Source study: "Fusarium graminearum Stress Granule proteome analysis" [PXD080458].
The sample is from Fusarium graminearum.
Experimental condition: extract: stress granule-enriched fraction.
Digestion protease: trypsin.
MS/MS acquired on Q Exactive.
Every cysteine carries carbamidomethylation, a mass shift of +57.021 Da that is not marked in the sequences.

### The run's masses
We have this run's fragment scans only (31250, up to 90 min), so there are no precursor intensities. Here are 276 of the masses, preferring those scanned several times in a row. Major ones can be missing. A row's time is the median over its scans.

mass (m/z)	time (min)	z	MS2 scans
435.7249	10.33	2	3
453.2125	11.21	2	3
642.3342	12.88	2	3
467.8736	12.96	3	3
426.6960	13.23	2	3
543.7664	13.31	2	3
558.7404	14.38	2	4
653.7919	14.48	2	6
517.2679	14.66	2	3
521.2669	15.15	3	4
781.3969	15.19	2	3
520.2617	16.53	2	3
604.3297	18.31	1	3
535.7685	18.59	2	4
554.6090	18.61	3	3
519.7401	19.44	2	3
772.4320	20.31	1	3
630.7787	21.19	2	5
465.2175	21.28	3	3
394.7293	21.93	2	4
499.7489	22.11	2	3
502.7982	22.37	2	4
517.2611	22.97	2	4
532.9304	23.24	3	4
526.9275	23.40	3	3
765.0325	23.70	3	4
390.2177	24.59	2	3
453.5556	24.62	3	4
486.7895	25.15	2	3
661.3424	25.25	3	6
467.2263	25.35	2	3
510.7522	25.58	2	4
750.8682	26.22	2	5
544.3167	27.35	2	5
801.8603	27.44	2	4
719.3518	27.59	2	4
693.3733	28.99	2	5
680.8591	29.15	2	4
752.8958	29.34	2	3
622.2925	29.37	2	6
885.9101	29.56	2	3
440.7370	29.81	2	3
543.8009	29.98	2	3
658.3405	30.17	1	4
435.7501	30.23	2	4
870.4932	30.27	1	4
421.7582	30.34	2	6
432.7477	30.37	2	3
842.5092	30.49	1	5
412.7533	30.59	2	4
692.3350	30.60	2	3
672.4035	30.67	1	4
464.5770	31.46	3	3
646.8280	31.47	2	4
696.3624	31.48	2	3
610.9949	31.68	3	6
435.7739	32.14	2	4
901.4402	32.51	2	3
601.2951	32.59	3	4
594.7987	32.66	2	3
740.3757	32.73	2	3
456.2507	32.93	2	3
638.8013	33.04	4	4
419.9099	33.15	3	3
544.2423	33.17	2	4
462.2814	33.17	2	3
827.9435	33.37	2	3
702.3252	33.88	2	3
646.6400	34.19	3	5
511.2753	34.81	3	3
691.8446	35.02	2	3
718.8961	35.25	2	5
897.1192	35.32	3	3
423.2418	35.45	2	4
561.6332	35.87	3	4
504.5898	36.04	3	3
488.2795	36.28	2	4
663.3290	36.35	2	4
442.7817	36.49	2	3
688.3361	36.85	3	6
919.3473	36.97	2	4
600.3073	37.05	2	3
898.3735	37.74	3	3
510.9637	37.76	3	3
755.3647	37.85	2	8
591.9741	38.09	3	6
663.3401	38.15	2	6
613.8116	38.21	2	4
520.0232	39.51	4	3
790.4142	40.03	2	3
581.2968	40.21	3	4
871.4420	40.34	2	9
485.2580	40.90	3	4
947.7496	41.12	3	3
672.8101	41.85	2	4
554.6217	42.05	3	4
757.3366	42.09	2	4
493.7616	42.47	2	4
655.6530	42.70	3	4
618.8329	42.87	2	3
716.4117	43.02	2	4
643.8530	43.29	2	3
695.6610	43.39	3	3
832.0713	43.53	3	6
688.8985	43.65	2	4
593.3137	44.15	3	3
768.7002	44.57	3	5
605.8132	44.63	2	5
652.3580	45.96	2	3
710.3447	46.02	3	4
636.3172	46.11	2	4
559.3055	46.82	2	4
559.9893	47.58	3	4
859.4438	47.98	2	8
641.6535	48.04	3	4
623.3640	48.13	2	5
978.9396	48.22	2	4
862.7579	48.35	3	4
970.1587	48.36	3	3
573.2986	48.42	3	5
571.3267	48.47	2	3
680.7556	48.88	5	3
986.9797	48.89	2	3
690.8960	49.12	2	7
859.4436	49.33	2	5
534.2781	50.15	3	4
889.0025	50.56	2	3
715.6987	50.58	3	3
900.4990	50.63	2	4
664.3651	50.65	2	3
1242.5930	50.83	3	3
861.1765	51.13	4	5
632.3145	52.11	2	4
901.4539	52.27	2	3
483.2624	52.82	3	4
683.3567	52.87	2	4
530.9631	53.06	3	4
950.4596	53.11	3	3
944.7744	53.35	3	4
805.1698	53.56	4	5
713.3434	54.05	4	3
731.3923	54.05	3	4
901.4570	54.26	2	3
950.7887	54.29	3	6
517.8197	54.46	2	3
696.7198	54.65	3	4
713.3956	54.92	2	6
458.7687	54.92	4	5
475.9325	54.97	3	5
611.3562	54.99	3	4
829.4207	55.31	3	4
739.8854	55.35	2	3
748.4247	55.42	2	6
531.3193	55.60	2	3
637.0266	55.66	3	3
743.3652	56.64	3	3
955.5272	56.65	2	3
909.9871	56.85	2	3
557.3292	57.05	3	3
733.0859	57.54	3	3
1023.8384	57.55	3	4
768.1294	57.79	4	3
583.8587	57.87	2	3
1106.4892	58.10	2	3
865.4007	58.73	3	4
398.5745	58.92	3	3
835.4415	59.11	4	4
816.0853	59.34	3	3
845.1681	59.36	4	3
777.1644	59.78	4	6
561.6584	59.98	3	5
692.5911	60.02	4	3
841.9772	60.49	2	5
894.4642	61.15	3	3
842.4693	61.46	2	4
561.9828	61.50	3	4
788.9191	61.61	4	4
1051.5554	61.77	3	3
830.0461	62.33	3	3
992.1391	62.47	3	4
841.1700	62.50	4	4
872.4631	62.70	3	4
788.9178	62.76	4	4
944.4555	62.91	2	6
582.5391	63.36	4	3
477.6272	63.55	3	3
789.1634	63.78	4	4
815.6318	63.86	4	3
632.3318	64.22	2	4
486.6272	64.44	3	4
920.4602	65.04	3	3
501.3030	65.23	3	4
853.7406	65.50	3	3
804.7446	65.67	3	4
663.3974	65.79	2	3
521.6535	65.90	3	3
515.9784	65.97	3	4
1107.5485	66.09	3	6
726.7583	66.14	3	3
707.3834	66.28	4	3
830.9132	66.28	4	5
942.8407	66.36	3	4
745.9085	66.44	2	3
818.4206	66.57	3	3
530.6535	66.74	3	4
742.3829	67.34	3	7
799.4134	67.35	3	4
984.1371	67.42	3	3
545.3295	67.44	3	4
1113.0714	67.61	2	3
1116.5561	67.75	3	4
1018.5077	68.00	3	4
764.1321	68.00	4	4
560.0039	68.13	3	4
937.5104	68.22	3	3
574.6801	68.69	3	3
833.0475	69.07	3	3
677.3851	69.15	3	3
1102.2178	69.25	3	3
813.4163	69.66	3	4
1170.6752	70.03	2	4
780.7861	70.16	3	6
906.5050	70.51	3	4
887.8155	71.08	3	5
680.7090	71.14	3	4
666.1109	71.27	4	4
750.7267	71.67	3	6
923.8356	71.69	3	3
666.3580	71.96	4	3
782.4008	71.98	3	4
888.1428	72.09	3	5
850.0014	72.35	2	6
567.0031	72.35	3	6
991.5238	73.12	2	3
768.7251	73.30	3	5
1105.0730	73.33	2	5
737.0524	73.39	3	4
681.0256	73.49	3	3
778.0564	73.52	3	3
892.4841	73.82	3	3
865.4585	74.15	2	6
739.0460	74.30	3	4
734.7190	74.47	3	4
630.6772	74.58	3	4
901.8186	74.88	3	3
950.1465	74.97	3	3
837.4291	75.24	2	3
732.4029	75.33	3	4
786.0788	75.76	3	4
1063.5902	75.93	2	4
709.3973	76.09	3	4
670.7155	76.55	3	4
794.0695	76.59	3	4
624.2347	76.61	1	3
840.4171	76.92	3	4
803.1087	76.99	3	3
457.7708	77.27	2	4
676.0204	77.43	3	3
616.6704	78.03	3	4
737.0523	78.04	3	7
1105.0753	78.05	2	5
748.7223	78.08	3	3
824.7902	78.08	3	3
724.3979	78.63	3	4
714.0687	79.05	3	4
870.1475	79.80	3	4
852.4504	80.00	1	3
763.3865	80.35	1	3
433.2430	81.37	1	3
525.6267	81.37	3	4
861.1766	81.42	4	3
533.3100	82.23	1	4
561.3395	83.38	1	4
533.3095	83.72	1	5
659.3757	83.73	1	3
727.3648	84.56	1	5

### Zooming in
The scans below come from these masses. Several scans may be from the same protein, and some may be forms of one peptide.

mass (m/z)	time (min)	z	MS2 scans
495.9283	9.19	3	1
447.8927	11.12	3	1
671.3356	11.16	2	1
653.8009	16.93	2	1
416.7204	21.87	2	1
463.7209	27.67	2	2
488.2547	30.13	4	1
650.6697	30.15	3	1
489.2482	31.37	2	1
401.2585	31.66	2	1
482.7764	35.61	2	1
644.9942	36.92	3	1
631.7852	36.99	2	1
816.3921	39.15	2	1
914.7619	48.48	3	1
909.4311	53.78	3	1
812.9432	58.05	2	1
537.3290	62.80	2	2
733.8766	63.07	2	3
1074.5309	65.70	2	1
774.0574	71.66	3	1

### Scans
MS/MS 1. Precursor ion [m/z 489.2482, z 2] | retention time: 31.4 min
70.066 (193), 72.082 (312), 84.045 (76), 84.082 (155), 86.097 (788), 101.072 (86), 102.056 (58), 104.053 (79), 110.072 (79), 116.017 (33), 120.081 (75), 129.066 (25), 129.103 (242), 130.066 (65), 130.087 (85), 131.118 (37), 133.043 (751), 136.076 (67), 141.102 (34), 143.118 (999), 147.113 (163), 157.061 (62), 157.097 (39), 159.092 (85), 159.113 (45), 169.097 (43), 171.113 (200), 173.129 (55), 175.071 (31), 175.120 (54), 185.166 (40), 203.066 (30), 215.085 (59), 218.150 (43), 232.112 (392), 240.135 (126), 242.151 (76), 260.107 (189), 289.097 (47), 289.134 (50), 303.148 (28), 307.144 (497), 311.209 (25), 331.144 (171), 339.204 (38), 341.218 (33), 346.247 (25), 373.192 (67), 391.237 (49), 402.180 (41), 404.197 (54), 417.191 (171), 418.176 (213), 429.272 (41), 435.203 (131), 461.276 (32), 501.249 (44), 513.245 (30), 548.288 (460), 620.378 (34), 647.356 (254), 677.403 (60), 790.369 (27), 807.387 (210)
Proposed peptide: GLCVLQCK
Conf.: very high, 99%
Identified fragments:
mz,ion
72.082,Imm-V
84.045,Imm-Q-17
84.082,Imm-K-17
86.097,Imm-L/I
101.072,Imm-Q
129.103,y1-18
130.087,y1-17
133.043,Imm-C(cam)
143.118,a2
147.113,y1
171.113,b2
232.112,int(CV-28)
242.151,int(LQ)
260.107,int(CV)
289.097,int(QC)
289.134,y2-18
303.148,a3
307.144,y2
331.144,b3
341.218,int(VLQ)
373.192,int(LCV)
402.180,int(LQC)
404.197,y6^2
417.191,y3-18
418.176,y3-17
435.203,y3
501.249,int(CVLQ)
548.288,y4
647.356,y5
807.387,y6

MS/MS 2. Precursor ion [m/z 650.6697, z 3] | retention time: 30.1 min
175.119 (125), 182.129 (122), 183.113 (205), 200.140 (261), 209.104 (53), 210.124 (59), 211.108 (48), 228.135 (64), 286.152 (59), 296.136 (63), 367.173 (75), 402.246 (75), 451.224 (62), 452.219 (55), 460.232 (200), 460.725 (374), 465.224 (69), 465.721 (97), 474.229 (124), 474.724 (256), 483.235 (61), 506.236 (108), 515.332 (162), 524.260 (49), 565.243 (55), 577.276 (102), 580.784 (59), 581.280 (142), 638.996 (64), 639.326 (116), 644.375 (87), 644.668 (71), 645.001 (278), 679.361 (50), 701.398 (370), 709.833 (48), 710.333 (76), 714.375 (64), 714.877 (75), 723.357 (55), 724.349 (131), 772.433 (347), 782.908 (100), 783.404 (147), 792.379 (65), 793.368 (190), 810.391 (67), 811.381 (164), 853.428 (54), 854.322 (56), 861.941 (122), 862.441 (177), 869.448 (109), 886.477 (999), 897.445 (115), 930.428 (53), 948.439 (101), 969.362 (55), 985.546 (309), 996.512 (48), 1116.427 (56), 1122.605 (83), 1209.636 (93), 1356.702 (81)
Proposed peptide: QVGTHAFSHVNAGEIVQR
Conf.: very high, 99%
Identified fragments:
mz,ion
175.119,y1
200.140,a2
209.104,int(HA)
210.124,b2-18
211.108,b2-17
228.135,b2
286.152,y2-17
296.136,int(GTH)
367.173,int(GTHA)
402.246,y3
474.229,b9-18^2
474.724,b9-17^2
483.235,b9^2
506.236,b5-17
515.332,y4
524.260,b10-17^2
577.276,b6-17
580.784,b11-18^2
581.280,b11-17^2
644.375,y5
644.668,parent-18^3
645.001,parent-17^3
701.398,y6
709.833,b14-17^2
710.333,b14-17^2 iso1
714.375,y13^2
714.877,y13^2 iso1
723.357,b7-18
724.349,b7-17
772.433,y7
782.908,y14^2
783.404,y14^2 iso1
810.391,b8-18
811.381,b8-17
853.428,y16-17^2
861.941,y16^2
862.441,y16^2 iso1
869.448,y8-17
886.477,y8
948.439,b9-17
985.546,y9
1122.605,y10
1209.636,y11
1356.702,y12

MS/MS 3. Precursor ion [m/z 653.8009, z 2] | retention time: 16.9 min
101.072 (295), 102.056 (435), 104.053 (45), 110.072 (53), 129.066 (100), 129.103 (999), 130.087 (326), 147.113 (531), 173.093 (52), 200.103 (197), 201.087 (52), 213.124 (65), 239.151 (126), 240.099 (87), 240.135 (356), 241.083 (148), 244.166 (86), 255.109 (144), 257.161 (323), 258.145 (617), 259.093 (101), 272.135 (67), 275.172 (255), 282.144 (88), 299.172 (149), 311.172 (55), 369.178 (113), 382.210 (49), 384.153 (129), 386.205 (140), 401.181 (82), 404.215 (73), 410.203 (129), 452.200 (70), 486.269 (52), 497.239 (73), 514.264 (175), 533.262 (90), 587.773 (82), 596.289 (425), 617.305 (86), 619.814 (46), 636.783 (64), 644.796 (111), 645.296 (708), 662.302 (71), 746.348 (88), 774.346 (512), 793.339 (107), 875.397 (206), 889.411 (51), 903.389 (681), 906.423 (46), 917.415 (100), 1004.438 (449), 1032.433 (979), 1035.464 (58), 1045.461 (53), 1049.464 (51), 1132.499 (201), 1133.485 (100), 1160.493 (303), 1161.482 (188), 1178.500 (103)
Proposed peptide: DREIMEEEQK
Conf.: very high, 99%
Identified fragments:
mz,ion
101.072,Imm-Q
102.056,Imm-E
104.053,Imm-M
129.103,y1-18
130.087,y1-17
147.113,y1
241.083,int(EE-18)
255.109,b2-17
257.161,y2-18
258.145,y2-17
259.093,int(EE)
272.135,b2
275.172,y2
384.153,b3-17
386.205,y3-18
401.181,b3
404.215,y3
452.200,b7^2
486.269,a4
497.239,b4-17
514.264,b4
533.262,y4
587.773,y9-17^2
596.289,y9^2
644.796,parent-18^2
662.302,y5
746.348,a6
774.346,b6
793.339,y6
875.397,a7
903.389,b7
906.423,y7
1004.438,a8
1032.433,b8
1035.464,y8
1132.499,a9
1160.493,b9

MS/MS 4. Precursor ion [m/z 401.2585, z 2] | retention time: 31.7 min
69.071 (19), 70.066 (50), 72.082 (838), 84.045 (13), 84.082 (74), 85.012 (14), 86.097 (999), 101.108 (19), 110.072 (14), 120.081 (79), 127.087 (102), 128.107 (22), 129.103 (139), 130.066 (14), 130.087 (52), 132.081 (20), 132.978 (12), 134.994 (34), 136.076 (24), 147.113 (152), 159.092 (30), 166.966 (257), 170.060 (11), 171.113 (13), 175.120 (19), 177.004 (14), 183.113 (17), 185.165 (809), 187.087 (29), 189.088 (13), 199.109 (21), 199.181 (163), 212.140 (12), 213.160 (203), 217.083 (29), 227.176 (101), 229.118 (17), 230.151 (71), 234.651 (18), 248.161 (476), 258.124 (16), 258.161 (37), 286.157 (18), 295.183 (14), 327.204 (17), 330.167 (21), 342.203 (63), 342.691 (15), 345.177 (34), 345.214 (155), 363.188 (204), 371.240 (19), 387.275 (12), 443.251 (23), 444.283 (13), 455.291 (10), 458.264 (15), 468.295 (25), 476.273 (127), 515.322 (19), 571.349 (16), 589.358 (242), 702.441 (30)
Proposed peptide: VIIIDTK
Conf.: very high, 99%
Identified fragments:
mz,ion
72.082,Imm-V
84.082,Imm-K-17
86.097,Imm-L/I
101.108,Imm-K
129.103,y1-18
130.087,y1-17
147.113,y1
185.165,a2
189.088,int(DT-28)
199.181,int(II-28)
213.160,b2
217.083,int(DT)
227.176,int(II)
229.118,int(ID)
230.151,y2-18
248.161,y2
295.183,y5^2
330.167,int(IDT)
342.203,int(IID)
345.177,y3-18
363.188,y3
443.251,int(IIDT)
455.291,int(IIID)
458.264,y4-18
476.273,y4
571.349,y5-18
589.358,y5
702.441,y6

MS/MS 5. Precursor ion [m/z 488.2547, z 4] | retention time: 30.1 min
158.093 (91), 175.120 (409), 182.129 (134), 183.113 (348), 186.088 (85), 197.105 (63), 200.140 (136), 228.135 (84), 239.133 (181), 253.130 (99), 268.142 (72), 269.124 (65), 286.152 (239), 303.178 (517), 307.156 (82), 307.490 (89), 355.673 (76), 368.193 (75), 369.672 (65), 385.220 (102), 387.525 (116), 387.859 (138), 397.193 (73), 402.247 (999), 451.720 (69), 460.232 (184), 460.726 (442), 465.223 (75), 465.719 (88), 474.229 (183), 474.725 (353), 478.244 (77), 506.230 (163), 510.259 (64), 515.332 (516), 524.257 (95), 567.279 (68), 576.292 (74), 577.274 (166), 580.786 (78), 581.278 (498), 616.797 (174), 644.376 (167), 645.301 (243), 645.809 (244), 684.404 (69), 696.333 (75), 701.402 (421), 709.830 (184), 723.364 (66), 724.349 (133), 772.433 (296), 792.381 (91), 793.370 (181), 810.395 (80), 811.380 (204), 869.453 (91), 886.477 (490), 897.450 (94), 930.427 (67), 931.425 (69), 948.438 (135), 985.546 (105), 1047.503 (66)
The same neutral mass as scan 2, in a different charge state and at about the same time. Shared peaks include that scan's y1, y3, y4, y5, y6, y7, y8 and y9.
Proposed peptide: QVGTHAFSHVNAGEIVQR
Conf.: very high, 99%
Identified fragments:
mz,ion
158.093,y1-17
175.120,y1
186.088,int(NA)
200.140,a2
228.135,b2
253.130,b5-18^2
286.152,y2-17
303.178,y2
368.193,b4-18
385.220,y3-17
402.247,y3
474.229,b9-18^2
474.725,b9-17^2
515.332,y4
524.257,b10-17^2
576.292,b6-18
577.274,b6-17
580.786,b11-18^2
581.278,b11-17^2
616.797,b12-17^2
644.376,y5
645.301,b13-17^2
701.402,y6
709.830,b14-17^2
723.364,b7-18
724.349,b7-17
772.433,y7
810.395,b8-18
811.380,b8-17
869.453,y8-17
886.477,y8
948.438,b9-17
985.546,y9
1047.503,b10-17

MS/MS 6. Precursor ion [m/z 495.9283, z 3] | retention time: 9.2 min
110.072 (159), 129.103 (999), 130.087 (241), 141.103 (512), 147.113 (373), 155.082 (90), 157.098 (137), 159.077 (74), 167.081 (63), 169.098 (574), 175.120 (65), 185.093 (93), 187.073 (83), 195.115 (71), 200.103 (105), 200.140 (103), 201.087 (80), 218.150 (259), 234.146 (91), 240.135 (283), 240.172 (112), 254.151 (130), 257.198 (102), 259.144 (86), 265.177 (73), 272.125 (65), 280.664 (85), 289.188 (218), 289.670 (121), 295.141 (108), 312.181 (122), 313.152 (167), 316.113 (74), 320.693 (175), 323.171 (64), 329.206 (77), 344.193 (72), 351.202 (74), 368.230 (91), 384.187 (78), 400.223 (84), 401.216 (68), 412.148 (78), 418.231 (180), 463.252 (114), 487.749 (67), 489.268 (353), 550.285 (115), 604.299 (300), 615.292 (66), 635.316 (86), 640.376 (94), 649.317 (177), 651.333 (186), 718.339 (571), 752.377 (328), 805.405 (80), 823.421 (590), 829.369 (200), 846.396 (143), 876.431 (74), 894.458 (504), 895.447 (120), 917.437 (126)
Proposed peptide: KKPSQAQNDAEAAK
Conf.: very high, 99%
Identified fragments:
mz,ion
129.103,b2^2
130.087,y1-17
147.113,y1
157.098,int(PS-28)
159.077,int(DA-28)
167.081,int(PS-18)
185.093,int(PS)
187.073,int(DA)
200.103,int(QA)
200.140,y2-18
201.087,int(AE)
218.150,y2
240.172,b2-17
257.198,b2
272.125,int(AEA)
289.188,y3
295.141,int(PSQ-18)
312.181,b6-17^2
313.152,int(PSQ)
316.113,int(DAE)
320.693,b6^2
384.187,int(PSQA)
400.223,y4-18
418.231,y4
489.268,y5
604.299,y6
615.292,y12^2
640.376,b6
718.339,y7
829.369,y8-17
846.396,y8
917.437,y9

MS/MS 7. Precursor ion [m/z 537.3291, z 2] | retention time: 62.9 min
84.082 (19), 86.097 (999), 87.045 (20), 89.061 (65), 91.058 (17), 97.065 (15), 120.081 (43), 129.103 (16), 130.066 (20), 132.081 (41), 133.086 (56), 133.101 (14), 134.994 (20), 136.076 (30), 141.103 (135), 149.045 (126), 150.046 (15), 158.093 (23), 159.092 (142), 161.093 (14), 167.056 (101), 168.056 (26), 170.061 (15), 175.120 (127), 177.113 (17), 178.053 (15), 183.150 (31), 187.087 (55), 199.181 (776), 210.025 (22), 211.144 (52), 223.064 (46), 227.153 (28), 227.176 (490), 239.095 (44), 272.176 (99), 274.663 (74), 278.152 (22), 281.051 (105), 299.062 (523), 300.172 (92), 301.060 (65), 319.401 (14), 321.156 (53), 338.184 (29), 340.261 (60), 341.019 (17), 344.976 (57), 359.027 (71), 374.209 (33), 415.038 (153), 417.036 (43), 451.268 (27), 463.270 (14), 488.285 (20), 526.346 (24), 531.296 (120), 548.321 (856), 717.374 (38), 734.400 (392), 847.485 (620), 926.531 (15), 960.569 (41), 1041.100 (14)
Proposed peptide: LILWPLYR
Conf.: very high, 99%
Identified fragments:
mz,ion
86.097,Imm-L/I
136.076,Imm-Y
158.093,y1-17
159.092,Imm-W
175.120,y1
183.150,int(PL-28)
199.181,a2
211.144,int(PL)
227.176,b2
272.176,int(LW-28)
274.663,y4^2
300.172,int(LW)
321.156,y2-17
338.184,y2
340.261,b3
374.209,int(PLY)
451.268,y3
526.346,b4
531.296,y4-17
548.321,y4
717.374,y5-17
734.400,y5
847.485,y6
960.569,y7

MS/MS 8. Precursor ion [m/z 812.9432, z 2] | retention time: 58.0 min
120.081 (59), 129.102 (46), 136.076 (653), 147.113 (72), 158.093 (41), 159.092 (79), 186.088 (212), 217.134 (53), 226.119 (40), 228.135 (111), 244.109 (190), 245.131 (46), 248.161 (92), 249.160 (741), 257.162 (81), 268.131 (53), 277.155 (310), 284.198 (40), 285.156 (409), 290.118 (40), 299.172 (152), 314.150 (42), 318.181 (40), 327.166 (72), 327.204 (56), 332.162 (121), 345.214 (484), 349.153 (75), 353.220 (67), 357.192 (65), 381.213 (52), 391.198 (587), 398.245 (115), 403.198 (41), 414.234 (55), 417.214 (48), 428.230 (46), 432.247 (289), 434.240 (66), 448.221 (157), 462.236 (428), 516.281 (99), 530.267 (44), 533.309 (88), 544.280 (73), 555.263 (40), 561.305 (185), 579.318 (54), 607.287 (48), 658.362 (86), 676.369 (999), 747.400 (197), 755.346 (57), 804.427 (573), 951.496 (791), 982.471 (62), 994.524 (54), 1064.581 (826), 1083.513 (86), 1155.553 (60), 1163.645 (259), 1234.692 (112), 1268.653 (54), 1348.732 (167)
Proposed peptide: YINAVIFGAPFSPTK
Conf.: very high, 99%
Identified fragments:
mz,ion
120.081,Imm-F
129.102,y1-18
136.076,Imm-Y
147.113,y1
158.093,int(NA-28)
186.088,int(NA)
217.134,int(PF-28)
226.119,int(GAP)
228.135,int(IN)
245.131,int(PF)
248.161,y2
249.160,a2
277.155,b2
284.198,int(AVI)
285.156,int(NAV)
299.172,int(INA)
314.150,int(PFS-18)
318.181,int(IFG)
327.204,y3-18
332.162,int(PFS)
345.214,y3
391.198,b3
403.198,int(APFS)
414.234,y4-18
432.247,y4
434.240,a4
462.236,b4
533.309,a5
544.280,b5-17
561.305,b5
579.318,y5
658.362,y6-18
676.369,y6
747.400,y7
804.427,y8
951.496,y9
1064.581,y10
1163.645,y11
1234.692,y12
1348.732,y13

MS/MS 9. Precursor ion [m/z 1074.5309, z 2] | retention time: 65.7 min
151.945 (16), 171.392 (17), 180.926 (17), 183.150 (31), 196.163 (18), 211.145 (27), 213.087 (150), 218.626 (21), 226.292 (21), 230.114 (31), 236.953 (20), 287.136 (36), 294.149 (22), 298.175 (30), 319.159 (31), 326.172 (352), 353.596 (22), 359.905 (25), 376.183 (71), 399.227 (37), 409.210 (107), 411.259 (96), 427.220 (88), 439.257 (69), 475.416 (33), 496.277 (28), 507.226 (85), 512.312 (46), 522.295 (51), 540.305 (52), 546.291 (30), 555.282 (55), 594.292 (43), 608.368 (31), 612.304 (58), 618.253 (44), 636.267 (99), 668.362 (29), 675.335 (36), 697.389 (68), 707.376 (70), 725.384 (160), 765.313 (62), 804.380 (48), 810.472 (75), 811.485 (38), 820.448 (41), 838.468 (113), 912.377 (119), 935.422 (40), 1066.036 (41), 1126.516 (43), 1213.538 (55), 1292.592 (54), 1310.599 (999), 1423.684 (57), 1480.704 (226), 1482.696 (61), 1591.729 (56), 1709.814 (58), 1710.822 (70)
Proposed peptide: LPDLTQGIPSTLFEEMGGDK
Conf.: very high, 99%
Identified fragments:
mz,ion
183.150,a2
211.145,b2
213.087,int(PD)
230.114,int(TQ)
287.136,int(TQG)
298.175,a3
319.159,y3
326.172,b3
376.183,y4
399.227,int(IPST)
411.259,a4
427.220,int(PDLT)
439.257,b4
507.226,y5
512.312,a5
522.295,b5-18
540.305,b5
546.291,int(PSTLF)
555.282,int(PDLTQ)
612.304,int(PDLTQG)
618.253,y6-18
636.267,y6
668.362,b6
675.335,int(PSTLFE)
697.389,a7
707.376,b7-18
725.384,b7
765.313,y7
810.472,a8
838.468,b8
912.377,y8
1126.516,y10
1213.538,y11
1292.592,y12-18
1310.599,y12
1423.684,y13
1480.704,y14
1591.729,y15-17
1709.814,y16
1710.822,y16 iso1

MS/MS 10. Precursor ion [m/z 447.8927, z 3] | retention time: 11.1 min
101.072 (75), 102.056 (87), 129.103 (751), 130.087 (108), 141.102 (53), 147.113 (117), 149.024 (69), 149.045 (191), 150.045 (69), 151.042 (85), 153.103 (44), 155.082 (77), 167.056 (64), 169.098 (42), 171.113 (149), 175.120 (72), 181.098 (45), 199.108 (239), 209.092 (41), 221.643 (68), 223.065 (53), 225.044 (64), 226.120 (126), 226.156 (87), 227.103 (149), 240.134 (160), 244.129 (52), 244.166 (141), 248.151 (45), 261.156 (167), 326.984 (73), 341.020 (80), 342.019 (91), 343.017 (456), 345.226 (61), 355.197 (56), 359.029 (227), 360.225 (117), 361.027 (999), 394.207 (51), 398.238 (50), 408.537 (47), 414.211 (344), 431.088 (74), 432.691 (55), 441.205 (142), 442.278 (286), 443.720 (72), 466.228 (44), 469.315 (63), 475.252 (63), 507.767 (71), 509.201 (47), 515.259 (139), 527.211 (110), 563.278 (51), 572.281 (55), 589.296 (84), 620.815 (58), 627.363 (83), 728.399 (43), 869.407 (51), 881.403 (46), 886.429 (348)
Proposed peptide: TPEKPAENDVNK
Conf.: very high, 99%
Identified fragments:
mz,ion
102.056,Imm-E
129.103,y1-18
130.087,y1-17
147.113,y1
171.113,a2
181.098,b2-18
199.108,b2
244.129,y2-17
261.156,y2
355.197,int(PEK)
360.225,y3
414.211,y11^3
443.720,y8^2
475.252,y4
507.767,y9^2
527.211,int(PAEND)
563.278,y10-18^2
589.296,y5
620.815,y11^2
869.407,y8-17
886.429,y8

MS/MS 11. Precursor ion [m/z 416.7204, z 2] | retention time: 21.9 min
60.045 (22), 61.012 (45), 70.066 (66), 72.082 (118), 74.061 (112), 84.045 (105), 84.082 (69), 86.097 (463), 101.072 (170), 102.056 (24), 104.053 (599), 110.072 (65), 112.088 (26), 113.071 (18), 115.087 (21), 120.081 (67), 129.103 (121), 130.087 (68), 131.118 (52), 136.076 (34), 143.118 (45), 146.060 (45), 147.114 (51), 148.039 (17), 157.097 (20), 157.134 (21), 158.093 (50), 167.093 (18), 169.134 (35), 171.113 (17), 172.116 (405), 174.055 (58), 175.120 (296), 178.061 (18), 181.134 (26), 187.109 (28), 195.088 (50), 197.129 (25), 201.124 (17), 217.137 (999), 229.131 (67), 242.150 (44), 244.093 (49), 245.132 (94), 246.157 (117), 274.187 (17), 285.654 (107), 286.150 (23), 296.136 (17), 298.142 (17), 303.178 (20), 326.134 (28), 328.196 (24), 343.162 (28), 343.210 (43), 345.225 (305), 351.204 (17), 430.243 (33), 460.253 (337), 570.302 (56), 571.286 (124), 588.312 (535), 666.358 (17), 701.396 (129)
Proposed peptide: MLQDVAR
Conf.: very high, 99%
Identified fragments:
mz,ion
72.082,Imm-V
84.045,Imm-Q-17
86.097,Imm-L/I
101.072,Imm-Q
104.053,Imm-M
112.088,Imm-R-17
143.118,int(VA-28)
158.093,y1-17
171.113,int(VA)
175.120,y1
217.137,a2
229.131,y2-17
242.150,int(LQ)
244.093,int(QD)
245.132,b2
246.157,y2
285.654,y5-18^2
286.150,y5-17^2
328.196,y3-17
343.162,int(QDV)
345.225,y3
351.204,y6^2
460.253,y4
570.302,y5-18
571.286,y5-17
588.312,y5
701.396,y6

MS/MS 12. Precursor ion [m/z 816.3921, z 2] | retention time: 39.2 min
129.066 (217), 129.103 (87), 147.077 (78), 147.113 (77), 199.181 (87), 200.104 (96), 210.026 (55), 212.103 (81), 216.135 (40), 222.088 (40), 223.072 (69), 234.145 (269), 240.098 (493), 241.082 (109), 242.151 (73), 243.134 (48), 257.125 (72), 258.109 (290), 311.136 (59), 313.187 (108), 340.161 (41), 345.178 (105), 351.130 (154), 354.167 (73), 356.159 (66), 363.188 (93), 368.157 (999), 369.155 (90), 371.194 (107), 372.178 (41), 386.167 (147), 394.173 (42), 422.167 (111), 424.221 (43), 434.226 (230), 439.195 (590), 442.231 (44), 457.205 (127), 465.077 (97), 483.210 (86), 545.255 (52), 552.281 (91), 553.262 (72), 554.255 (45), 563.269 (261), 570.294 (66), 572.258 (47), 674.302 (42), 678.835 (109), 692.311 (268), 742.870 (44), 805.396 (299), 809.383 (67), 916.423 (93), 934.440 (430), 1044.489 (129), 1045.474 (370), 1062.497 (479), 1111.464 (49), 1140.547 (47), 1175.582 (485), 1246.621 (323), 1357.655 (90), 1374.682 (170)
Proposed peptide: EQQALQELEEAESK
Conf.: very high, 99%
Identified fragments:
mz,ion
129.103,y1-18
147.113,y1
200.104,int(QA)
216.135,y2-18
234.145,y2
240.098,b2-18
241.082,b2-17
242.151,int(LQ)
243.134,int(EL)
257.125,int(QQ)
258.109,b2
313.187,int(QAL)
345.178,y3-18
354.167,int(ELE-18)
363.188,y3
368.157,b3-18
371.194,int(LQE)
372.178,int(ELE)
386.167,b3
434.226,y4
439.195,b4-18
442.231,int(ALQE)
457.205,b4
545.255,y5-18
552.281,b5-18
553.262,b5-17
563.269,y5
570.294,b5
674.302,y6-18
678.835,y12-18^2
692.311,y6
742.870,y13-18^2
805.396,y7
809.383,b7-18
916.423,y8-18
934.440,y8
1044.489,y9-18
1045.474,y9-17
1062.497,y9
1175.582,y10
1246.621,y11
1357.655,y12-17
1374.682,y12

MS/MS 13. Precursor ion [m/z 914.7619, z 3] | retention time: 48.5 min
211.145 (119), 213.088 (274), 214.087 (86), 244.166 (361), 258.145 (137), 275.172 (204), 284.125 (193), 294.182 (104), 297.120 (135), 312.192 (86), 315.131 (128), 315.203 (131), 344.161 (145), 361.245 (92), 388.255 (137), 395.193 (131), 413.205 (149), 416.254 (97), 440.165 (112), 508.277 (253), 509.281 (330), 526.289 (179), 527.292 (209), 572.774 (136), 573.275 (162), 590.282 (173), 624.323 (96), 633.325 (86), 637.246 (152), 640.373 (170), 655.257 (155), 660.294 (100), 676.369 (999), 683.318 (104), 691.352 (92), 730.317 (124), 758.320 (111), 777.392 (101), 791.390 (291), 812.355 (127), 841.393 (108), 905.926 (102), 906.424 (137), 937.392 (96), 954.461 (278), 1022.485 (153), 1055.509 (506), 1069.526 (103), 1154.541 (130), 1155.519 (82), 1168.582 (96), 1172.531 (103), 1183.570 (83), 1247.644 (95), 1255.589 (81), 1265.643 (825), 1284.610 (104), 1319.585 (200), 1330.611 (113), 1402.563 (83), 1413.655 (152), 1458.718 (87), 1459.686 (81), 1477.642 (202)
Proposed peptide: GTPDAVYHGPTSFM[Oxidation]PLTYDPYTAPK
Conf.: high, 90%
Identified fragments:
mz,ion
211.145,int(PL)
213.088,int(PD)
244.166,y2
284.125,int(PDA)
294.182,int(PLT-18)
312.192,int(PLT)
315.203,y3
416.254,y4
590.282,int(PLTYD)
624.323,y11-18^2
633.325,y11^2
676.369,y6
683.318,int(PDAVYH)
730.317,b14-18^2
791.390,y7
841.393,b8
954.461,y8
1055.509,y9
1168.582,y10
1247.644,y11-18
1265.643,y11
1330.611,b13
1413.655,b14-64
1477.642,b14

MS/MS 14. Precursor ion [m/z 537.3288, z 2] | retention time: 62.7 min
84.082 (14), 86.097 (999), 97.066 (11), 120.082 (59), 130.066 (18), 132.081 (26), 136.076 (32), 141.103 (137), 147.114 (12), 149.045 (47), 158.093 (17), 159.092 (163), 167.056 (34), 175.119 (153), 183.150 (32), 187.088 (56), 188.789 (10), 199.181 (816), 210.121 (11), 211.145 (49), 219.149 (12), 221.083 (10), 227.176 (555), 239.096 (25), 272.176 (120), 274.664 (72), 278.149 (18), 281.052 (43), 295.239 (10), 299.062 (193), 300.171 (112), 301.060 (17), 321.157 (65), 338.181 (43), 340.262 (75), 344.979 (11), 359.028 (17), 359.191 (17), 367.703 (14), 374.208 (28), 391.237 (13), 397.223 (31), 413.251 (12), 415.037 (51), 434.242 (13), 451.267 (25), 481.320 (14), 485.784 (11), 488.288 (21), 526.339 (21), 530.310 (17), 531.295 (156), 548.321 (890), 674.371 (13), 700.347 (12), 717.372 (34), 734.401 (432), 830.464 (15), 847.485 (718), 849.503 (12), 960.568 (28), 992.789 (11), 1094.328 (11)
The same precursor as scan 7 and at about the same time. Recurring here: scan 7's y1, y2, y3, y4, y4^2, y5, y6 and y7.
Proposed peptide: LILWPLYR
Conf.: very high, 99%
Identified fragments:
mz,ion
86.097,Imm-L/I
136.076,Imm-Y
158.093,y1-17
159.092,Imm-W
175.119,y1
183.150,int(PL-28)
199.181,a2
211.145,int(PL)
227.176,b2
272.176,int(LW-28)
274.664,y4^2
300.171,int(LW)
321.157,y2-17
338.181,y2
340.262,b3
359.191,y5-17^2
367.703,y5^2
374.208,int(PLY)
397.223,int(LWP)
434.242,y3-17
451.267,y3
526.339,b4
530.310,y4-18
531.295,y4-17
548.321,y4
717.372,y5-17
734.401,y5
830.464,y6-17
847.485,y6
960.568,y7

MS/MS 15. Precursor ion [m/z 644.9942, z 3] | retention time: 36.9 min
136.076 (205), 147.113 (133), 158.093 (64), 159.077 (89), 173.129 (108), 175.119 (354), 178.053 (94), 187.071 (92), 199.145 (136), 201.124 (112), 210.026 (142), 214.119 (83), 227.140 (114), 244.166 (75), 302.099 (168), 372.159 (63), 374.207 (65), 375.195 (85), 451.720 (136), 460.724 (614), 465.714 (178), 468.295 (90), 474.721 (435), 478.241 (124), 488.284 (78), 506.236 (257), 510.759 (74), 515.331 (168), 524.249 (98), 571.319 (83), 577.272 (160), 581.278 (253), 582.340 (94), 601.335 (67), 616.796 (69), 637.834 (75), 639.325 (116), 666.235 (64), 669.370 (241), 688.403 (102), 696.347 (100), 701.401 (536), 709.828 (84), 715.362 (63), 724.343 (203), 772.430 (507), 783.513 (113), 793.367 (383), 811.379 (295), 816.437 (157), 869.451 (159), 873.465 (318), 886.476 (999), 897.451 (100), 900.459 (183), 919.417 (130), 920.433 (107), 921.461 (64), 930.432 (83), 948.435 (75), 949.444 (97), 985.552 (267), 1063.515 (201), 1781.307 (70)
Relative to scan 2, this peptide measures about 17.03 Da lighter. Shared peaks include scan 2's y1, y4, y6, y7, y8 and y9. Shifted by that mass, divided by the ion's charge: that scan's b9^2 to 474.721.
Proposed peptide: [Gln->pyro-Glu]-QVGTHAFSHVNAGEIVQR
Conf.: very high, 99%
Identified fragments:
mz,ion
158.093,y1-17
159.077,int(GT)
175.119,y1
187.071,int(GE)
214.119,int(VN)
465.714,b9-18^2
474.721,b9^2
478.241,a5
506.236,b5
515.331,y4
577.272,b6
581.278,b11^2
616.796,b12^2
639.325,parent-17^3
696.347,a7
701.401,y6
709.828,b14^2
724.343,b7
772.430,y7
793.367,b8-18
811.379,b8
869.451,y8-17
886.476,y8
930.432,b9-18
948.435,b9
985.552,y9

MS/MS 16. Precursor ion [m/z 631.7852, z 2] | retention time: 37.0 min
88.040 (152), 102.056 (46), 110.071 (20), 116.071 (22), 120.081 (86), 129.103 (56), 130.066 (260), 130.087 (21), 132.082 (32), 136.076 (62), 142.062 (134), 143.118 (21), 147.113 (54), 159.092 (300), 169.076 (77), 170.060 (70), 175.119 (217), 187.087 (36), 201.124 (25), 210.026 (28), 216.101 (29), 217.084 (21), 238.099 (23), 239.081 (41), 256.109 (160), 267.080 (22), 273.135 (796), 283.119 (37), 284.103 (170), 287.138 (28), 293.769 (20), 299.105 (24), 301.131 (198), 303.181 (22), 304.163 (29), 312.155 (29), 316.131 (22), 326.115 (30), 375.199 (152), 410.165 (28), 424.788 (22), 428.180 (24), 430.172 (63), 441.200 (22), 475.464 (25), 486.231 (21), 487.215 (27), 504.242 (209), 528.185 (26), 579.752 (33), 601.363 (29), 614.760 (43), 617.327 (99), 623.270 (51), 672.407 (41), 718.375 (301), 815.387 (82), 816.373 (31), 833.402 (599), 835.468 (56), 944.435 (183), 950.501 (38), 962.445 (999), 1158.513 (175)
Proposed peptide: NWEDTIEAER
Conf.: very high, 99%
Identified fragments:
mz,ion
88.040,Imm-D
102.056,Imm-E
159.092,Imm-W
175.119,y1
217.084,int(DT)
273.135,a2
283.119,b2-18
284.103,b2-17
287.138,y2-17
301.131,b2
304.163,y2
316.131,int(WE)
375.199,y3
430.172,b3
486.231,y4-18
487.215,y4-17
504.242,y4
617.327,y5
623.270,parent-17^2
718.375,y6
815.387,y7-18
816.373,y7-17
833.402,y7
944.435,y8-18
962.445,y8

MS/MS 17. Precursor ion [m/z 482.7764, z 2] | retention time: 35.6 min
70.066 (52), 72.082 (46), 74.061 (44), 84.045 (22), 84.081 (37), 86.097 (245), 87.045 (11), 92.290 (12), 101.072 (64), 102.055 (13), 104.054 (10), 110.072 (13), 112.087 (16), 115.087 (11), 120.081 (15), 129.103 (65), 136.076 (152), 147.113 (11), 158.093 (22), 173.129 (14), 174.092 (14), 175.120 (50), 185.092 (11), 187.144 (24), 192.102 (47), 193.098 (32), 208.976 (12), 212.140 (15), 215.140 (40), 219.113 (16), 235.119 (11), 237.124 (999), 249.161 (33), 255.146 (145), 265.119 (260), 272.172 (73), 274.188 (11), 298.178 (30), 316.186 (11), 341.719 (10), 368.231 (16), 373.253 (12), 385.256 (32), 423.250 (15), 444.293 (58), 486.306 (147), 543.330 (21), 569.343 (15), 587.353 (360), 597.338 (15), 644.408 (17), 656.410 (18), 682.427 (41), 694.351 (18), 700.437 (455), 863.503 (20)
Proposed peptide: TYLTTLPR
Conf.: very high, 99%
Identified fragments:
mz,ion
70.066,Imm-P
74.061,a1
86.097,Imm-L/I
112.087,Imm-R-17
136.076,Imm-Y
158.093,y1-17
175.120,y1
187.144,int(LT-28)
215.140,int(LT)
237.124,a2
255.146,y2-17
265.119,b2
272.172,y2
298.178,int(LTT-18)
316.186,int(LTT)
341.719,y6-18^2
368.231,y3-17
385.256,y3
423.250,y7-18^2
486.306,y4
569.343,y5-18
587.353,y5
682.427,y6-18
700.437,y6
863.503,y7

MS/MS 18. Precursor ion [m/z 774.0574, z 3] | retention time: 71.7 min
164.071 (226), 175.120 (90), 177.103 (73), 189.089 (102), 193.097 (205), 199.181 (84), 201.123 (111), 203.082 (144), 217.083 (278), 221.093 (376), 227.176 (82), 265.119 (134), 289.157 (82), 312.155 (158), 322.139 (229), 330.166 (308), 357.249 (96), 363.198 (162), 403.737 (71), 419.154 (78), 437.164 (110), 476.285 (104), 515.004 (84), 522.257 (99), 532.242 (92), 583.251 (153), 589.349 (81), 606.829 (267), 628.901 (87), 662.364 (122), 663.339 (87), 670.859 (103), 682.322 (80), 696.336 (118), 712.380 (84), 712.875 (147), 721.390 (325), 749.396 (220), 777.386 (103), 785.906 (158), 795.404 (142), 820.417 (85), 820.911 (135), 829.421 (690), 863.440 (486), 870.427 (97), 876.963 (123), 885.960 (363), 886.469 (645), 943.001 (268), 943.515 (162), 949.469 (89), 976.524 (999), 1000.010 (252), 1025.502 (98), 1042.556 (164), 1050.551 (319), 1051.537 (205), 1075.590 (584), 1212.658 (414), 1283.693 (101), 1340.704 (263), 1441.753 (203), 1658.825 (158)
Proposed peptide: unknown

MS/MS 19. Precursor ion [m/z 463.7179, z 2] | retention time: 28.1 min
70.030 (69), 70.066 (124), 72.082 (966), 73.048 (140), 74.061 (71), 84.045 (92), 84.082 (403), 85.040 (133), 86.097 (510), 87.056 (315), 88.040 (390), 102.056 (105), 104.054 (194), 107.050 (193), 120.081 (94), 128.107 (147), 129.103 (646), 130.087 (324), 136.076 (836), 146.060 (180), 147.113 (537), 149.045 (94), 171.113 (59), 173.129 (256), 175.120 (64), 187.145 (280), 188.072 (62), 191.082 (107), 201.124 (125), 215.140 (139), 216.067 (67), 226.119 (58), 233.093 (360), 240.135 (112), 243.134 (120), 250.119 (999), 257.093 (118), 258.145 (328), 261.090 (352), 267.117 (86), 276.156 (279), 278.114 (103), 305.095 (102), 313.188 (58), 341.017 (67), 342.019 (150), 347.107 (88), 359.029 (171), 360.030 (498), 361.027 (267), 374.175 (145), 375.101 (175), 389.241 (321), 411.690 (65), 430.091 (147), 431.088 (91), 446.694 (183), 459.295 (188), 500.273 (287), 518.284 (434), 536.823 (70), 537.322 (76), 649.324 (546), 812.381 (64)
Proposed peptide: NYMELEK
Conf.: very high, 99%
Identified fragments:
mz,ion
84.045,Imm-E-18
84.082,Imm-K-17
86.097,Imm-L/I
87.056,a1
102.056,Imm-E
104.054,Imm-M
129.103,y1-18
130.087,y1-17
136.076,Imm-Y
147.113,y1
215.140,int(EL-28)
243.134,int(EL)
250.119,a2
258.145,y2-18
261.090,b2-17
276.156,y2
278.114,b2
374.175,int(MEL)
389.241,y3
500.273,y4-18
518.284,y4
649.324,y5
812.381,y6

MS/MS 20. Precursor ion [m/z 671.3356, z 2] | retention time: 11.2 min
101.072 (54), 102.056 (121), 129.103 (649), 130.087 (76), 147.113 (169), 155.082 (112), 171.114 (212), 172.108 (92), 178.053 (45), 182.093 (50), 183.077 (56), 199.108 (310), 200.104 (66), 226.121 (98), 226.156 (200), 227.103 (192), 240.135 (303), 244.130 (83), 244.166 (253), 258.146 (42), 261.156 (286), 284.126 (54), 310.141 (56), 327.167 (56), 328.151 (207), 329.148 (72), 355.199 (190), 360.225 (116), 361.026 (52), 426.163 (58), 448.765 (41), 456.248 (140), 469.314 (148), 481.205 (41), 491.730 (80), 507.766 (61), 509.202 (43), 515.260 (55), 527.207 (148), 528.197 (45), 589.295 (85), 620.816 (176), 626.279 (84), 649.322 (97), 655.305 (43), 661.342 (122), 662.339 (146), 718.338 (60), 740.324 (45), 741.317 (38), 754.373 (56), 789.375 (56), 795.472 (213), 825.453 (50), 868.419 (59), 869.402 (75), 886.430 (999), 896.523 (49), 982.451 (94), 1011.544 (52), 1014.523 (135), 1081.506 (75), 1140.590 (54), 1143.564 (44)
The same neutral mass as scan 10, at another charge and at about the same time. The peaks in common include scan 10's b2, y1, y2, y3, y5, y8, y9^2 and y11^2.
Proposed peptide: TPEKPAENDVNK
Conf.: very high, 99%
Identified fragments:
mz,ion
102.056,Imm-E
129.103,y1-18
130.087,y1-17
147.113,y1
171.114,a2
199.108,b2
226.156,int(KP)
227.103,int(PE)
240.135,int(EK-18)
244.130,y2-17
258.146,int(EK)
261.156,y2
310.141,b3-18
328.151,b3
355.199,int(PEK)
360.225,y3
456.248,b4
491.730,b9^2
507.766,y9^2
527.207,int(PAEND)
589.295,y5
620.816,y11^2
626.279,int(PAENDV)
718.338,y6
789.375,y7
868.419,y8-18
869.402,y8-17
886.430,y8
982.451,b9
1014.523,y9
1143.564,y10
Further peaks fit a co-eluting peptide: QAEDTPTQPKPK (2+, m/z 670.34): b2 200.104, y2 244.166, b3 329.148, y4 469.314, y7 795.472, y8 896.523, y9 1011.544, y10 1140.590

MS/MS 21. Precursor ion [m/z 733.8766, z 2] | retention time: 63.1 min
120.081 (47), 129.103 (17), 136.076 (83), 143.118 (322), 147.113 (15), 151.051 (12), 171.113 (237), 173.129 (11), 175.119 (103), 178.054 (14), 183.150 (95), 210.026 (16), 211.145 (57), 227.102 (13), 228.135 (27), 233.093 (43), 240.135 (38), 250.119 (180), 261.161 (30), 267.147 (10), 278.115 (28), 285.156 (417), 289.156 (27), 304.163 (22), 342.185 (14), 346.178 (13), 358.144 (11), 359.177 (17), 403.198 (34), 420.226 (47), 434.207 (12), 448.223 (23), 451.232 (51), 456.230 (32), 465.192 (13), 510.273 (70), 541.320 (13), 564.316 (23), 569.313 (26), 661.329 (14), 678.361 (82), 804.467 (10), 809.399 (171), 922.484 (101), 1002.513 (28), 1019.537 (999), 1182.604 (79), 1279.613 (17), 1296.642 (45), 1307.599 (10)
Proposed peptide: GINYPIMNIFER
Conf.: very high, 99%
Identified fragments:
mz,ion
120.081,Imm-F
136.076,Imm-Y
143.118,a2
171.113,b2
175.119,y1
183.150,int(PI-28)
211.145,int(PI)
228.135,int(IN)
250.119,int(NY-28)
261.161,int(IF)
267.147,b3-18
278.115,int(NY)
285.156,b3
304.163,y2
342.185,int(PIM)
359.177,int(IMN)
420.226,a4
434.207,y3-17
448.223,b4
451.232,y3
456.230,int(PIMN)
510.273,y8^2
564.316,y4
569.313,int(PIMNI)
661.329,y5-17
678.361,y5
809.399,y6
922.484,y7
1002.513,y8-17
1019.537,y8
1182.604,y9
1279.613,y10-17
1296.642,y10

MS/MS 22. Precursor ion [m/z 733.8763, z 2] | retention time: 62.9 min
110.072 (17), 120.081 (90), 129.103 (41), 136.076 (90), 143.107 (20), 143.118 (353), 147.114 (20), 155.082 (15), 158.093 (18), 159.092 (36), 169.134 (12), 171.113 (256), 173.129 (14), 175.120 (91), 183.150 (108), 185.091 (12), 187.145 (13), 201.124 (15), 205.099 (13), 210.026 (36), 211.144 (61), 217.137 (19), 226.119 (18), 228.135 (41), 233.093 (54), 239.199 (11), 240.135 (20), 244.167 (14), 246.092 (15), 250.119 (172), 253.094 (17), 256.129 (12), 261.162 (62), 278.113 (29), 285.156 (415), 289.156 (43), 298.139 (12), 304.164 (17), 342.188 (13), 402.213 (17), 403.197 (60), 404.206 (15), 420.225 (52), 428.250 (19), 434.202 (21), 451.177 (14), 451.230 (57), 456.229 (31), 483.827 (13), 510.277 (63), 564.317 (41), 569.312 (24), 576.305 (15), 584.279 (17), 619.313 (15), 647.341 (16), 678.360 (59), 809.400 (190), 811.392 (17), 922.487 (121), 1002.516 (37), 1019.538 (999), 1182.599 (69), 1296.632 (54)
Same precursor as scan 21 and at about the same time. Shared peaks include that scan's y3, y4, y5, y6, y7, y8, y8^2 and y9.
Proposed peptide: GINYPIMNIFER
Conf.: very high, 99%
Identified fragments:
mz,ion
120.081,Imm-F
136.076,Imm-Y
143.118,a2
158.093,y1-17
171.113,b2
175.120,y1
183.150,int(PI-28)
211.144,int(PI)
228.135,int(IN)
246.092,int(MN)
250.119,int(NY-28)
261.162,int(IF)
278.113,int(NY)
285.156,b3
304.164,y2
342.188,int(PIM)
434.202,y3-17
451.230,y3
456.229,int(PIMN)
510.277,y8^2
564.317,y4
569.312,int(PIMNI)
678.360,y5
809.400,y6
922.487,y7
1002.516,y8-17
1019.538,y8
1182.599,y9

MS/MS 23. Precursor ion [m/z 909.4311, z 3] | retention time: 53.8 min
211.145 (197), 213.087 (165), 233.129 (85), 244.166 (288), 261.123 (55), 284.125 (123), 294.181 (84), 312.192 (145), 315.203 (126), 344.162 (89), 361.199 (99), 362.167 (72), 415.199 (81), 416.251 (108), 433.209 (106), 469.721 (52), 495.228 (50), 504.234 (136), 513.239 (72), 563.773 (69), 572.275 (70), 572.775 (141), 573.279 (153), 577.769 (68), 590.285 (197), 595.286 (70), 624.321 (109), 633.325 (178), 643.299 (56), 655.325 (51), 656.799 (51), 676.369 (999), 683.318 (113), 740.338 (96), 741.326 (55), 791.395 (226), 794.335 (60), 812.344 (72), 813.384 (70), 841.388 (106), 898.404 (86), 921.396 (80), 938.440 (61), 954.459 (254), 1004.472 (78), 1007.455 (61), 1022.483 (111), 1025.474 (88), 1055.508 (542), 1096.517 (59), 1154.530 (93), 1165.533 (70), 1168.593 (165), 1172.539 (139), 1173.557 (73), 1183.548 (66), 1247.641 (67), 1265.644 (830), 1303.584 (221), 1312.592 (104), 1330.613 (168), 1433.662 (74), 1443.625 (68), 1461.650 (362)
Relative to scan 13, the neutral mass is about 15.99 Da lighter. The peaks in common include that scan's y4, y6, y7, y8, y9, y10, y11 and y11^2. Shifted by that mass: scan 13's b14 to 1461.650.
Proposed peptide: GTPDAVYHGPTSFMPLTYDPYTAPK
Conf.: very high, 99%
Identified fragments:
mz,ion
211.145,int(PL)
213.087,int(PD)
233.129,int(PY-28)
244.166,y2
261.123,int(PY)
284.125,int(PDA)
294.181,int(PLT-18)
312.192,int(PLT)
315.203,y3
416.251,y4
433.209,int(PTSF)
590.285,int(PLTYD)
624.321,y11-18^2
633.325,y11^2
656.799,b13-18^2
676.369,y6
683.318,int(PDAVYH)
791.395,y7
841.388,b8
898.404,b9
954.459,y8
1055.508,y9
1096.517,b11
1165.533,b12-18
1168.593,y10
1183.548,b12
1247.641,y11-18
1265.644,y11
1312.592,b13-18
1330.613,b13
1433.662,a14
1461.650,b14

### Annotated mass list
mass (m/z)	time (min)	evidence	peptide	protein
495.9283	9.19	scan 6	KKPSQAQNDAEAAK	TIM50
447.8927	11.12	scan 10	TPEKPAENDVNK	TIM50
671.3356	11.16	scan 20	TPEKPAENDVNK	TIM50
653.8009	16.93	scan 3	DREIMEEEQK	ethanolamine-phosphate cytidylyltransferase (A0A4E9EMP7)
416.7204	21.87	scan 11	MLQDVAR	TIM50
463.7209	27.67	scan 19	NYMELEK	TIM50
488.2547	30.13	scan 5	QVGTHAFSHVNAGEIVQR	ethanolamine-phosphate cytidylyltransferase (A0A4E9EMP7)
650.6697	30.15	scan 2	QVGTHAFSHVNAGEIVQR	ethanolamine-phosphate cytidylyltransferase (A0A4E9EMP7)
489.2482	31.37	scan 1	GLCVLQCK	ethanolamine-phosphate cytidylyltransferase (A0A4E9EMP7)
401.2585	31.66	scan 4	VIIIDTK	TIM50
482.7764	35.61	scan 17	TYLTTLPR	ethanolamine-phosphate cytidylyltransferase (A0A4E9EMP7)
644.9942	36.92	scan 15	[Gln->pyro-Glu]-QVGTHAFSHVNAGEIVQR	ethanolamine-phosphate cytidylyltransferase (A0A4E9EMP7)
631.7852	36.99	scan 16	NWEDTIEAER	TIM50
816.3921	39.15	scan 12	EQQALQELEEAESK	TIM50
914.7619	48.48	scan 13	GTPDAVYHGPTSFM[Oxidation]PLTYDPYTAPK	ethanolamine-phosphate cytidylyltransferase (A0A4E9EMP7)
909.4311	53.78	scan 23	GTPDAVYHGPTSFMPLTYDPYTAPK	ethanolamine-phosphate cytidylyltransferase (A0A4E9EMP7)
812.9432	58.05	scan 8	YINAVIFGAPFSPTK	ethanolamine-phosphate cytidylyltransferase (A0A4E9EMP7)
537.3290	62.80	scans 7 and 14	LILWPLYR	TIM50
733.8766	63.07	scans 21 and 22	GINYPIMNIFER	ethanolamine-phosphate cytidylyltransferase (A0A4E9EMP7)
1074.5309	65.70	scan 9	LPDLTQGIPSTLFEEMGGDK	TIM50
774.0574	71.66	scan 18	unknown	-

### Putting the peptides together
- Scans 1, 2, 3, 5, 8, 13, 15, 17, 21, 22 and 23: 7 peptides of ethanolamine-phosphate cytidylyltransferase (FUG_LOCUS542041, A0A4E9EMP7, Gibberella zeae). These scans cover residues 322-389, 396-413 and 440-449 of its 456 residues.
- Scans 4, 6, 7, 9, 10, 11, 12, 14, 16, 19 and 20: 9 peptides of Mitochondrial import inner membrane translocase subunit TIM50 (TIM50, Q4I099, Gibberella zeae). These scans cover residues 59-84, 104-123, 126-139, 181-190, 303-310, 334-340, 461-467 and 473-479 of its 525 residues.